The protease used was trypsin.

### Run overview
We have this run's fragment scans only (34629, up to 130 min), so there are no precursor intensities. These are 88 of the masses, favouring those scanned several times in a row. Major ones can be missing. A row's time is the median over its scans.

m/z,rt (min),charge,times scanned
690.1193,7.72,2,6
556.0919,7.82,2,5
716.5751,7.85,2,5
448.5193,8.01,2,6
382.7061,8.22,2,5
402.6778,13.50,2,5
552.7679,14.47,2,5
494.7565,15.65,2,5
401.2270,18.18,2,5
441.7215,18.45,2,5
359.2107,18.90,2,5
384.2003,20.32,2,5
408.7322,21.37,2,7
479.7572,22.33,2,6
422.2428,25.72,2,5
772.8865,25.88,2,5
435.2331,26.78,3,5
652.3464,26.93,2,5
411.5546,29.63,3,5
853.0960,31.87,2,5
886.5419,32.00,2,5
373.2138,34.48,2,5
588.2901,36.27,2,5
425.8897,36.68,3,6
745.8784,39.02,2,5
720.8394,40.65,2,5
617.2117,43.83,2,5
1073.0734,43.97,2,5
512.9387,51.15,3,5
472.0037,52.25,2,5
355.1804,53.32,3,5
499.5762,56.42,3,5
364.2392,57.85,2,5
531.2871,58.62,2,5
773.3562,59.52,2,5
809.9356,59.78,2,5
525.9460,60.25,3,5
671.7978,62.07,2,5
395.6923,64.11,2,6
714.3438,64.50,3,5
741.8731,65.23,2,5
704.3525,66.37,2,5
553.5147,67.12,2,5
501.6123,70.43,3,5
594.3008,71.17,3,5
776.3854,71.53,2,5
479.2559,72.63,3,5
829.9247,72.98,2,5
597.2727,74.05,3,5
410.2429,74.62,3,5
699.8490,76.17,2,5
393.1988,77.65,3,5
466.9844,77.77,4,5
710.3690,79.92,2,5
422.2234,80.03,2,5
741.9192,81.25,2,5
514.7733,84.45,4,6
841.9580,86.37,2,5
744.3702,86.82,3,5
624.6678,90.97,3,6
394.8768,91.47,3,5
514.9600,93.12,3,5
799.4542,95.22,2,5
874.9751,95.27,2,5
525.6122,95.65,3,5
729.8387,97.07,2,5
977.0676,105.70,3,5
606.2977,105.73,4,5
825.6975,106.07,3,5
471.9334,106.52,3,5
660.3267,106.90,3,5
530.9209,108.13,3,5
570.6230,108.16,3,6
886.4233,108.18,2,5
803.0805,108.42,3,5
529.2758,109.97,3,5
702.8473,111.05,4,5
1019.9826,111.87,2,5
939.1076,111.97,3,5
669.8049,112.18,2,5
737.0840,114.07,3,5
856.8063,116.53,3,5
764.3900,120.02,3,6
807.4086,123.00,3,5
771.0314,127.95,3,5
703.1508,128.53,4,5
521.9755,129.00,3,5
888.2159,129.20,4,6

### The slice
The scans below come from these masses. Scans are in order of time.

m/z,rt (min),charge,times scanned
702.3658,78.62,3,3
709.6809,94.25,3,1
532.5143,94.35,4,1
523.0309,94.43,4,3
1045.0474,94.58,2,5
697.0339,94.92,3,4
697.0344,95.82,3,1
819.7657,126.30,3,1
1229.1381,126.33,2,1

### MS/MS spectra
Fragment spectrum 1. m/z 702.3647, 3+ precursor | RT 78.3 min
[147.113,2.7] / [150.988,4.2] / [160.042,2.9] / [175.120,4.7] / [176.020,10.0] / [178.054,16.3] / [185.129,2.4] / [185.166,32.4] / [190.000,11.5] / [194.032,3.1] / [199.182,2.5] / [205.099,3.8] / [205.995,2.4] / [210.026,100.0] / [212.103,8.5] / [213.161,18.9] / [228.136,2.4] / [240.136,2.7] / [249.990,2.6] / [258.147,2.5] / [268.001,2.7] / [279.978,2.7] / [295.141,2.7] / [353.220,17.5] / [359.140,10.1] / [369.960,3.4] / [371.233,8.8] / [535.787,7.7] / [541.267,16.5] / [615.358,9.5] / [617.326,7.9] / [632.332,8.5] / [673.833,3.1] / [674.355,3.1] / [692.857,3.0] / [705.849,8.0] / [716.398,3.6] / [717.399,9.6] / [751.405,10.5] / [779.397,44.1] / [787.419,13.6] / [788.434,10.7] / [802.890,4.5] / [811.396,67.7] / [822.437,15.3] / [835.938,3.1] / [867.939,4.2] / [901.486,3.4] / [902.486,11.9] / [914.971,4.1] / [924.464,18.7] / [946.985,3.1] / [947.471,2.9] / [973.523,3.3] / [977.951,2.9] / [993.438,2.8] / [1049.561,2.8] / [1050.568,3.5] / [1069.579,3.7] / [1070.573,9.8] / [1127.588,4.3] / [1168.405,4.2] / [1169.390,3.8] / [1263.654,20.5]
Marked peaks:
y1: 175.120
a2: 185.166
b2: 213.161
internal AGV: 228.136
internal VGT-H2O: 240.136
internal VGT: 258.147
b4-H2O: 353.220
internal PNM[Oxidation]: 359.140
b4: 371.233
y7: 615.358
y13 2+: 632.332
y14 2+: 705.849
y16-CH4SO 2+: 779.397
y9: 787.419
y16-NH3 2+: 802.890
y16 2+: 811.396
y17-CH4SO 2+: 835.938
y17 2+: 867.939
y19-CH4SO 2+: 914.971
y10: 924.464
y19 2+: 946.985
y13: 1263.654
Candidate sequences:
* IVGTIPNM[Oxidation]PEIHGDGAGVGVR 90%

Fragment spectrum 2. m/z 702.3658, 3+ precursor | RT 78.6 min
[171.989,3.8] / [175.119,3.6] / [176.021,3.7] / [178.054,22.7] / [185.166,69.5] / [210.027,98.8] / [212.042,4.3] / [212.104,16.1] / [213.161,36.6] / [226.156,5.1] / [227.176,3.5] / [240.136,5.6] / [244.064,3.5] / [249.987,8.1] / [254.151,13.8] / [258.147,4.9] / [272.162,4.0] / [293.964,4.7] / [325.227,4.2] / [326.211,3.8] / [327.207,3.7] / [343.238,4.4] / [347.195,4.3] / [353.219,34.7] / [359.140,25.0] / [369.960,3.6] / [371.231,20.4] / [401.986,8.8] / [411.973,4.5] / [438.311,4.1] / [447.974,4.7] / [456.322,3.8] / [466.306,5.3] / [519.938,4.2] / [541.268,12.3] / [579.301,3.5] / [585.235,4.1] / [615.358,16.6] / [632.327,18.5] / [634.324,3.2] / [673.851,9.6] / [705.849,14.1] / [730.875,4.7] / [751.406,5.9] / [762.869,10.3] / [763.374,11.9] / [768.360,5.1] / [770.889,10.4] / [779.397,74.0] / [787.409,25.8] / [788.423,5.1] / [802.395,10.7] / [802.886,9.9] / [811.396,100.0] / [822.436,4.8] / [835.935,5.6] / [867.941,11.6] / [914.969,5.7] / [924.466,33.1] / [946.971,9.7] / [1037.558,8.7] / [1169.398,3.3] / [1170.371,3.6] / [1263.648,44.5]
The same precursor as scan 1 and at about the same time. The peaks in common include that scan's y9, y10, y13, y13 2+, y14 2+, y16 2+, y17 2+ and y19 2+.
Marked peaks:
y1: 175.119
a2: 185.166
internal PN: 212.104
b2: 213.161
internal VGT-H2O: 240.136
internal GTI-H2O: 254.151
internal VGT: 258.147
internal GTI: 272.162
a4: 343.238
b4-H2O: 353.219
internal PNM[Oxidation]: 359.140
b4: 371.231
b5-H2O: 466.306
internal PNM[Oxidation]PE: 585.235
y7: 615.358
y13 2+: 632.327
y14-CH4SO 2+: 673.851
y14 2+: 705.849
y15 2+: 762.869
y15 2+ isotope: 763.374
y16-CH4SO 2+: 779.397
y9: 787.409
y16-H2O 2+: 802.395
y16-NH3 2+: 802.886
y16 2+: 811.396
y17-CH4SO 2+: 835.935
y17 2+: 867.941
y19-CH4SO 2+: 914.969
y10: 924.466
y19 2+: 946.971
y11: 1037.558
y13: 1263.648
Candidate sequences:
* IVGTIPNM[Oxidation]PEIHGDGAGVGVR 99%

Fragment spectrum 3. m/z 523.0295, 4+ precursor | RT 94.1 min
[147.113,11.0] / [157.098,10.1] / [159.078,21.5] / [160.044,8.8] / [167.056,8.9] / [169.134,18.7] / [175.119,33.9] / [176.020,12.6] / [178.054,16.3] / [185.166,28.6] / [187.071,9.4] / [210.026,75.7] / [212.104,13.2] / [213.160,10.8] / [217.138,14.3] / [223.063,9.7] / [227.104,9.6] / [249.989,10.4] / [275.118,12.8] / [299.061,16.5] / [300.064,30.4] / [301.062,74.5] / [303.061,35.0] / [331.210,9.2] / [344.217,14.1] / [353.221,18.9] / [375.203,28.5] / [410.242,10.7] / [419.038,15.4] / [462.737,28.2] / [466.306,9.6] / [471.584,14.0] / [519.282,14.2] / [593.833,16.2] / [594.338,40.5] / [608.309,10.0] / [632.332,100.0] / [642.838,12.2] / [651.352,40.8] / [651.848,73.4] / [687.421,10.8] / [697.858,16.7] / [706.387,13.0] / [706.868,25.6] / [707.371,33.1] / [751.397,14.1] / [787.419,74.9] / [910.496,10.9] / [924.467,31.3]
Relative to scan 1, this peptide measures about 15.98 Da lighter. Recurring here: scan 1's b2, y1, y10 and y13 2+.
Marked peaks:
y1: 175.119
a2: 185.166
b2: 213.160
y3: 331.210
b4-H2O: 353.221
y10 2+: 462.737
b5-H2O: 466.306
y11 2+: 519.282
y13 2+: 632.332
b12-H2O 2+: 642.838
b12 2+: 651.848
y10: 924.467
Candidate sequences:
* IVGTIPNMPEIHGDGAGVGVR 90%

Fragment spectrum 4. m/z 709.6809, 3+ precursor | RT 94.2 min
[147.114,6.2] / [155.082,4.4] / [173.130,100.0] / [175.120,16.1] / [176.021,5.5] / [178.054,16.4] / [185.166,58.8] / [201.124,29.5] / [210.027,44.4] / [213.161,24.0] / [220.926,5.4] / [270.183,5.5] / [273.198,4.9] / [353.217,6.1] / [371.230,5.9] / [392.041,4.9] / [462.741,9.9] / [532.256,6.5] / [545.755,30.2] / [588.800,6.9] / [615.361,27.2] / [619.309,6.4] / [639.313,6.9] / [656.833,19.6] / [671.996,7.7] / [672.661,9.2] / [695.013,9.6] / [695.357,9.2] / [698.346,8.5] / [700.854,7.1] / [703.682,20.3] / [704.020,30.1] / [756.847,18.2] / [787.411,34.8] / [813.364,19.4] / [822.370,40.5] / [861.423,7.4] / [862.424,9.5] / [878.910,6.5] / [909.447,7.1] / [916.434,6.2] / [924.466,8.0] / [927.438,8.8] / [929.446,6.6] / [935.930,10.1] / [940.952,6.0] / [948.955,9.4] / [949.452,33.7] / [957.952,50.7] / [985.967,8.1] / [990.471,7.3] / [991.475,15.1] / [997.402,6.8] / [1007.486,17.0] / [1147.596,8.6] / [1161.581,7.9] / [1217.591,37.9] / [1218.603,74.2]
Against scan 3, this peptide measures about 37.93 Da heavier. Shared peaks include scan 3's b2, y1, y10 and y10 2+.
Marked peaks:
y1: 175.120
a2: 185.166
b2: 213.161
b3: 270.183
b4-H2O: 353.217
b4: 371.230
y10 2+: 462.741
y7: 615.361
y20 3+: 671.996
precursor-H2O 3+: 703.682
precursor-NH3 3+: 704.020
b14 2+: 756.847
y9: 787.411
y16-H2O 2+: 813.364
y16 2+: 822.370
y17 2+: 878.910
y10: 924.466
b19 2+: 927.438
y18 2+: 929.446
y19-H2O 2+: 948.955
y19-NH3 2+: 949.452
y19 2+: 957.952
y20 2+: 1007.486
Candidate sequences:
* IVGTIPNMPEIHGDGAGVGVR + a calcium ion in place of two protons (+37.947 Da) (site open) 90%

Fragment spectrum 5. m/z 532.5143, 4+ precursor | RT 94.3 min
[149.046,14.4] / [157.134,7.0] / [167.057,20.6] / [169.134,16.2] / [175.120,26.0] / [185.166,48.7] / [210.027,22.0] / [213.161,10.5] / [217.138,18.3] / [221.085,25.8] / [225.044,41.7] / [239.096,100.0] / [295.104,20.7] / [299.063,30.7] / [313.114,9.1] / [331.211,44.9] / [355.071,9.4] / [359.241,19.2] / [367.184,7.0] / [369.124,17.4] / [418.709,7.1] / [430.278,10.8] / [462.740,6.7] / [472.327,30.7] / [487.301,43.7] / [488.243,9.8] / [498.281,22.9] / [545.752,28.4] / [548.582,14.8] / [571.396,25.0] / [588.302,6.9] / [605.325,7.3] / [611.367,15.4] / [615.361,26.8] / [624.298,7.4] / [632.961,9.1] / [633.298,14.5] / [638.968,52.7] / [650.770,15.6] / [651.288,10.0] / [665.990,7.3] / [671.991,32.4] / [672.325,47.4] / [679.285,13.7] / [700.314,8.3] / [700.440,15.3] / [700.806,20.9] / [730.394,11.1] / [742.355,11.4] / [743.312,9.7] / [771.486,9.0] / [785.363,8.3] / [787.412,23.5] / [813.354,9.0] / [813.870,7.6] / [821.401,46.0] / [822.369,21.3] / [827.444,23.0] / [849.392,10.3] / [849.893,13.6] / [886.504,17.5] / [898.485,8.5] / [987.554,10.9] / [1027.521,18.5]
The same neutral mass as scan 4, at another charge and at about the same time. The peaks in common include scan 4's b2, y1, y7, y9, y10 2+, y16 2+ and y20 3+.
Marked peaks:
y1: 175.120
a2: 185.166
b2: 213.161
y3: 331.211
y4: 430.278
y10 2+: 462.740
y5: 487.301
y16 3+: 548.582
y7: 615.361
y19 3+: 638.968
y20 3+: 671.991
y20 3+ isotope: 672.325
y8: 730.394
b15 2+: 785.363
y9: 787.412
y16-H2O 2+: 813.354
y16-NH3 2+: 813.870
y16 2+: 822.369
b17 2+: 849.392
b17 2+ isotope: 849.893
Candidate sequences:
* IVGTIPNMPEIHGDGAGVGVR + a calcium ion in place of two protons (+37.947 Da) (site open) 90%

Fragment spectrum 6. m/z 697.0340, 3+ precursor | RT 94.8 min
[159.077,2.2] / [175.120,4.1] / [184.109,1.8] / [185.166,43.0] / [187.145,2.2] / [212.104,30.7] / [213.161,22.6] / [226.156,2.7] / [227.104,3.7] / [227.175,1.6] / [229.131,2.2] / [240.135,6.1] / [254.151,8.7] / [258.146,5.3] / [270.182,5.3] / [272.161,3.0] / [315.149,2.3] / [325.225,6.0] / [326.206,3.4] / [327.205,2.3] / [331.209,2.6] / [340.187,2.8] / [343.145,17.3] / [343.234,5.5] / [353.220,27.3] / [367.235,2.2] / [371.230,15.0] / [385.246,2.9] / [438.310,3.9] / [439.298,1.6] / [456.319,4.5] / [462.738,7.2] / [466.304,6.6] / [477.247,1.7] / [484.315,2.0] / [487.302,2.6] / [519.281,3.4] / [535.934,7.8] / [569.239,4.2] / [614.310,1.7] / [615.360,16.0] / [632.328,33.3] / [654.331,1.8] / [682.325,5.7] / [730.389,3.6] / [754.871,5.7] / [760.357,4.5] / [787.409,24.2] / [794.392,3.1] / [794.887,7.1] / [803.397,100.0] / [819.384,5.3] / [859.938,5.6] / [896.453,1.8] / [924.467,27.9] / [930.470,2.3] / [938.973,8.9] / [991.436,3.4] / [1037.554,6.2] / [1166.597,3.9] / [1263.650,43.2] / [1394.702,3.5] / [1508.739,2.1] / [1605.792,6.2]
The same neutral mass as scan 3, in a different charge state. Shared peaks include scan 3's b2, y1, y3, y10, y10 2+, y11 2+ and y13 2+.
Marked peaks:
internal GT: 159.077
y1: 175.120
internal PN-CO: 184.109
a2: 185.166
internal PN: 212.104
b2: 213.161
internal PE: 227.104
internal VGT-H2O: 240.135
internal GTI-H2O: 254.151
internal VGT: 258.146
b3: 270.182
internal GTI: 272.161
y3: 331.209
internal PEI: 340.187
internal PNM: 343.145
a4: 343.234
b4-H2O: 353.220
b4: 371.230
a5: 456.319
y10 2+: 462.738
b5-H2O: 466.304
internal PEIH: 477.247
b5: 484.315
y5: 487.302
y11 2+: 519.281
internal PNMPE: 569.239
y7: 615.360
y13 2+: 632.328
internal PNMPEI: 682.325
y8: 730.389
y15 2+: 754.871
y9: 787.409
y16-H2O 2+: 794.392
y16-NH3 2+: 794.887
y16 2+: 803.397
y17 2+: 859.938
y10: 924.467
y19 2+: 938.973
y11: 1037.554
y12: 1166.597
y13: 1263.650
y14: 1394.702
y15: 1508.739
y16: 1605.792
Candidate sequences:
* IVGTIPNMPEIHGDGAGVGVR 99%

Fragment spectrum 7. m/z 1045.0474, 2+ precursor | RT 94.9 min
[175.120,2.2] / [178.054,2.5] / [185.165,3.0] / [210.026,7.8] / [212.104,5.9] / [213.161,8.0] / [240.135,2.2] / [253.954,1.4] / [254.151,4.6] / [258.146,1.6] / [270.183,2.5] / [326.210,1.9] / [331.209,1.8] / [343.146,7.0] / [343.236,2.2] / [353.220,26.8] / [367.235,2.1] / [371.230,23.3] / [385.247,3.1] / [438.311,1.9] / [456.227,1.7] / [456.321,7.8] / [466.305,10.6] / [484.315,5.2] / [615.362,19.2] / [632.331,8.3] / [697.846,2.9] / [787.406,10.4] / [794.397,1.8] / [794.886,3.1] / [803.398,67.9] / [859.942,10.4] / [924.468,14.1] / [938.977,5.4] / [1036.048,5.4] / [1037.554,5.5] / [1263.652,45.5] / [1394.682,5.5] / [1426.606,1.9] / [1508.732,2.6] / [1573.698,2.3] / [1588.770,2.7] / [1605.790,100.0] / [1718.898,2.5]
Same neutral mass as scan 6, at another charge and at about the same time. Recurring here: that scan's y13, y13 2+, y14, y15, y16, y16 2+, y17 2+ and y19 2+.
Marked peaks:
y1: 175.120
a2: 185.165
internal PN: 212.104
b2: 213.161
internal VGT-H2O: 240.135
internal VGT: 258.146
b3: 270.183
y3: 331.209
internal PNM: 343.146
a4: 343.236
b4-H2O: 353.220
b4: 371.230
internal IPNM: 456.227
a5: 456.321
b5-H2O: 466.305
b5: 484.315
y7: 615.362
y13 2+: 632.331
y14 2+: 697.846
y9: 787.406
y16-H2O 2+: 794.397
y16-NH3 2+: 794.886
y16 2+: 803.398
y17 2+: 859.942
y10: 924.468
y19 2+: 938.977
precursor-H2O 2+: 1036.048
y11: 1037.554
y13: 1263.652
y14: 1394.682
y15: 1508.732
y16-NH3: 1588.770
y16: 1605.790
Candidate sequences:
* IVGTIPNMPEIHGDGAGVGVR 99%

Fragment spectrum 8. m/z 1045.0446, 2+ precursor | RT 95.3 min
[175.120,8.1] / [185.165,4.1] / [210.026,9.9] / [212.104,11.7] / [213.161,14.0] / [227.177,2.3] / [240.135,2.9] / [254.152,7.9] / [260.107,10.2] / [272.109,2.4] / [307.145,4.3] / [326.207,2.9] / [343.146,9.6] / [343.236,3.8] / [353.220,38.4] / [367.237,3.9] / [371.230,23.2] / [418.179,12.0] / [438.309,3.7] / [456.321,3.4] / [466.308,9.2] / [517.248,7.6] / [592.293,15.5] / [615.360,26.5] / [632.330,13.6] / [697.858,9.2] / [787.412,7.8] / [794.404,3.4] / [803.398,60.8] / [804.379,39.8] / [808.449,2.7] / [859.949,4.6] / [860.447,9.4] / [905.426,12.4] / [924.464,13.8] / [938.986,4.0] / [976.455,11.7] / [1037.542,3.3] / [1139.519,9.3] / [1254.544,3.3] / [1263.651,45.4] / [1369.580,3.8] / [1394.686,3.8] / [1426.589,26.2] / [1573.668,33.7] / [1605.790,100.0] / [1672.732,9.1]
The same neutral mass as scan 6, in a different charge state. Recurring here: scan 6's y11, y13, y13 2+, y14, y16, y16 2+, y17 2+ and y19 2+.
Marked peaks:
y1: 175.120
a2: 185.165
internal PN: 212.104
b2: 213.161
internal PNM: 343.146
a4: 343.236
b4-H2O: 353.220
b4: 371.230
b5-H2O: 466.308
y7: 615.360
y13 2+: 632.330
y14 2+: 697.858
y9: 787.412
y16 2+: 803.398
b8-H2O: 808.449
y17 2+: 859.949
y17 2+ isotope: 860.447
y10: 924.464
y19 2+: 938.986
y11: 1037.542
y13: 1263.651
y14: 1394.686
y16: 1605.790
Candidate sequences:
* IVGTIPNMPEIHGDGAGVGVR 99%

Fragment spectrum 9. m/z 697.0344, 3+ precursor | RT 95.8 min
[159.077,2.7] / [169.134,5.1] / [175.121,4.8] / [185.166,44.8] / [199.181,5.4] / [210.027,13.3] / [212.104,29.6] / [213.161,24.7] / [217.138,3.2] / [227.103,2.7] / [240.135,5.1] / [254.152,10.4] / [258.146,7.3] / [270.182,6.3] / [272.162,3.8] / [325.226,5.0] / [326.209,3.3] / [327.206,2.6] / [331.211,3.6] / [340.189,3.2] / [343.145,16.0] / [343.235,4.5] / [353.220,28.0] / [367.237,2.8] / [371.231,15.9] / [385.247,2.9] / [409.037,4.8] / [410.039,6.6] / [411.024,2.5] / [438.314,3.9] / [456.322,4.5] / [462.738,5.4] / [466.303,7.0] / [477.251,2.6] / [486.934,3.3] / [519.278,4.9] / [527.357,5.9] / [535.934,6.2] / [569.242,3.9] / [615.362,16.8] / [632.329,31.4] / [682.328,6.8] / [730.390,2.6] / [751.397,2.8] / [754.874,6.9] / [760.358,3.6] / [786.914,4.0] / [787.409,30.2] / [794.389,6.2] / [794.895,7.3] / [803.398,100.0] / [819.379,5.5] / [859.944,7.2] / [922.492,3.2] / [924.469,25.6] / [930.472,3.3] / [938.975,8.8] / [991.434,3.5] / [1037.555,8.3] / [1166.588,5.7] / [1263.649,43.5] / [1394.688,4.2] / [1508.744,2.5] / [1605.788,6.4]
The same neutral mass as scan 7, in a different charge state. Shared peaks include that scan's y13, y13 2+, y14, y15, y16, y16 2+, y17 2+ and y19 2+.
Marked peaks:
internal GT: 159.077
y1: 175.121
a2: 185.166
internal PN: 212.104
b2: 213.161
internal PE: 227.103
internal VGT-H2O: 240.135
internal GTI-H2O: 254.152
internal VGT: 258.146
b3: 270.182
internal GTI: 272.162
y3: 331.211
internal PEI: 340.189
internal PNM: 343.145
a4: 343.235
b4-H2O: 353.220
b4: 371.231
y10 2+: 462.738
b5-H2O: 466.303
internal PEIH: 477.251
y11 2+: 519.278
internal PNMPE: 569.242
y7: 615.362
y13 2+: 632.329
internal PNMPEI: 682.328
y8: 730.390
y15 2+: 754.874
y9: 787.409
y16-H2O 2+: 794.389
y16-H2O 2+ isotope: 794.895
y16 2+: 803.398
y17 2+: 859.944
y10: 924.469
y19-NH3 2+: 930.472
y19 2+: 938.975
y11: 1037.555
y12: 1166.588
y13: 1263.649
y14: 1394.688
y15: 1508.744
y16: 1605.788
Candidate sequences:
* IVGTIPNMPEIHGDGAGVGVR 99%

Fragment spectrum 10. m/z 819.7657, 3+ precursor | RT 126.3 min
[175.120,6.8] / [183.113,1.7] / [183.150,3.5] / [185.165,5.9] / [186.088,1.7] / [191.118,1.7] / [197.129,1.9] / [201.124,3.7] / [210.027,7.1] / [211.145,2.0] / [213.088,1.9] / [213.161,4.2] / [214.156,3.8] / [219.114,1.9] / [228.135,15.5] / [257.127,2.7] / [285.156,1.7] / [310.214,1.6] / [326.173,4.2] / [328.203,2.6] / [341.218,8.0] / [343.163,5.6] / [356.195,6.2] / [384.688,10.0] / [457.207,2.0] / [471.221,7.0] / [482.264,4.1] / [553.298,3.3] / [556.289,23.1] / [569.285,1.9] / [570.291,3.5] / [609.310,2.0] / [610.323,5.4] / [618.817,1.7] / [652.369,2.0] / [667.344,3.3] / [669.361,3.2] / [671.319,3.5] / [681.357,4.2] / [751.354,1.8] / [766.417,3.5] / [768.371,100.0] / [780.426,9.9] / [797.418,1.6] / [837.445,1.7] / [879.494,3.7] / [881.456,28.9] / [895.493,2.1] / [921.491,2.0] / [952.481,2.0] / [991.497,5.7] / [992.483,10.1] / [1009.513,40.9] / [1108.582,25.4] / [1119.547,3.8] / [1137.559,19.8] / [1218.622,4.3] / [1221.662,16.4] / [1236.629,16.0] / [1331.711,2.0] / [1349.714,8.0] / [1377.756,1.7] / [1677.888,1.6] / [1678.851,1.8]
Marked peaks:
y1: 175.120
internal PL-CO: 183.150
internal LV-CO: 185.165
internal GAG: 186.088
internal PL: 211.145
internal DP: 213.088
internal LV: 213.161
b3: 228.135
b4: 285.156
internal PLV: 310.214
internal DPL: 326.173
internal LVQ: 341.218
internal VGAD: 343.163
b5: 356.195
y6 2+: 384.688
b6: 471.221
internal PLVGD: 482.264
y4: 556.289
y5: 671.319
b8: 681.357
y6-NH3: 751.354
y6: 768.371
b9: 780.426
b10: 837.445
y7: 881.456
b11: 952.481
b12-H2O: 991.497
y8-NH3: 992.483
y9: 1108.582
b14-H2O: 1119.547
b14: 1137.559
b15-H2O: 1218.622
y10: 1221.662
b15: 1236.629
b16-H2O: 1331.711
b16: 1349.714
y12: 1377.756
y16: 1677.888
Candidate sequences:
* GAVGADPLVGDGAGVLVQIPDSFFR 99%

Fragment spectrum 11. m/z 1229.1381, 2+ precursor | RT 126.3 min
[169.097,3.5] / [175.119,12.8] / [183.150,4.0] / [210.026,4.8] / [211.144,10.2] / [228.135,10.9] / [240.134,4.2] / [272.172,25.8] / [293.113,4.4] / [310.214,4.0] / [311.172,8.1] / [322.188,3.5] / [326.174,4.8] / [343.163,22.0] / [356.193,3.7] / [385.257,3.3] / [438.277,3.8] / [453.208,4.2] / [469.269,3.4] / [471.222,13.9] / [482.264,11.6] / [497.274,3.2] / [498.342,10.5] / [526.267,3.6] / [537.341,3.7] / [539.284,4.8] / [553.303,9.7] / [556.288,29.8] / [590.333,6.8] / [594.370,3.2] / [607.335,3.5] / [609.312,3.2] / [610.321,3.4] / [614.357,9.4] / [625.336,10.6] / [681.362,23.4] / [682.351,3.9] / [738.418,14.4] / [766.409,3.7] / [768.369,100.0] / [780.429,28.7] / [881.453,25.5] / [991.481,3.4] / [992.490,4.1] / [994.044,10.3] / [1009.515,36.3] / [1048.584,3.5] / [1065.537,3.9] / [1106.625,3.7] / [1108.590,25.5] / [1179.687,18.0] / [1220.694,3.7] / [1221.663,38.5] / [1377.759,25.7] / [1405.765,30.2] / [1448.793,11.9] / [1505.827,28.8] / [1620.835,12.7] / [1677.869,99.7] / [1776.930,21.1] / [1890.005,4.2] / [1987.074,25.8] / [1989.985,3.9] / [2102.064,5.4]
Same neutral mass as scan 10, at another charge and at about the same time. The peaks in common include that scan's y1, y4, y6, y7, y9, y10, y12 and y16.
Marked peaks:
y1: 175.119
internal PL-CO: 183.150
internal PL: 211.144
b3: 228.135
internal PLV: 310.214
y2: 322.188
internal DPL: 326.174
internal VGAD: 343.163
b5: 356.193
b6-H2O: 453.208
b6: 471.222
internal PLVGD: 482.264
internal PLVGDG: 539.284
y4: 556.288
b8: 681.362
y6: 768.369
b9: 780.429
y7: 881.453
b12-H2O: 991.481
y8-NH3: 992.490
y19 2+: 994.044
y8: 1009.515
y9: 1108.590
y10: 1221.663
y12: 1377.759
b17: 1448.793
y14: 1505.827
y15: 1620.835
y16: 1677.869
y17: 1776.930
y18: 1890.005
y19: 1987.074
y20: 2102.064
Candidate sequences:
* GAVGADPLVGDGAGVLVQIPDSFFR 99%

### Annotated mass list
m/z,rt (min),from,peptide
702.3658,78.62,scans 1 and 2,IVGTIPNM[Oxidation]PEIHGDGAGVGVR
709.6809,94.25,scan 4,"IVGTIPNMPEIHGDGAGVGVR plus a calcium ion in place of two protons (+37.947 Da), site not determined"
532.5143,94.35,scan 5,IVGTIPNMPEIHGDGAGVGVR with a calcium ion in place of two protons (+37.947 Da); the site is not settled
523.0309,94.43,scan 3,IVGTIPNMPEIHGDGAGVGVR
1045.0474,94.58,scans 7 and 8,IVGTIPNMPEIHGDGAGVGVR
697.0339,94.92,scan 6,IVGTIPNMPEIHGDGAGVGVR
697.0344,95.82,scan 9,IVGTIPNMPEIHGDGAGVGVR
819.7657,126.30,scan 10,GAVGADPLVGDGAGVLVQIPDSFFR
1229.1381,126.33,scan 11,GAVGADPLVGDGAGVLVQIPDSFFR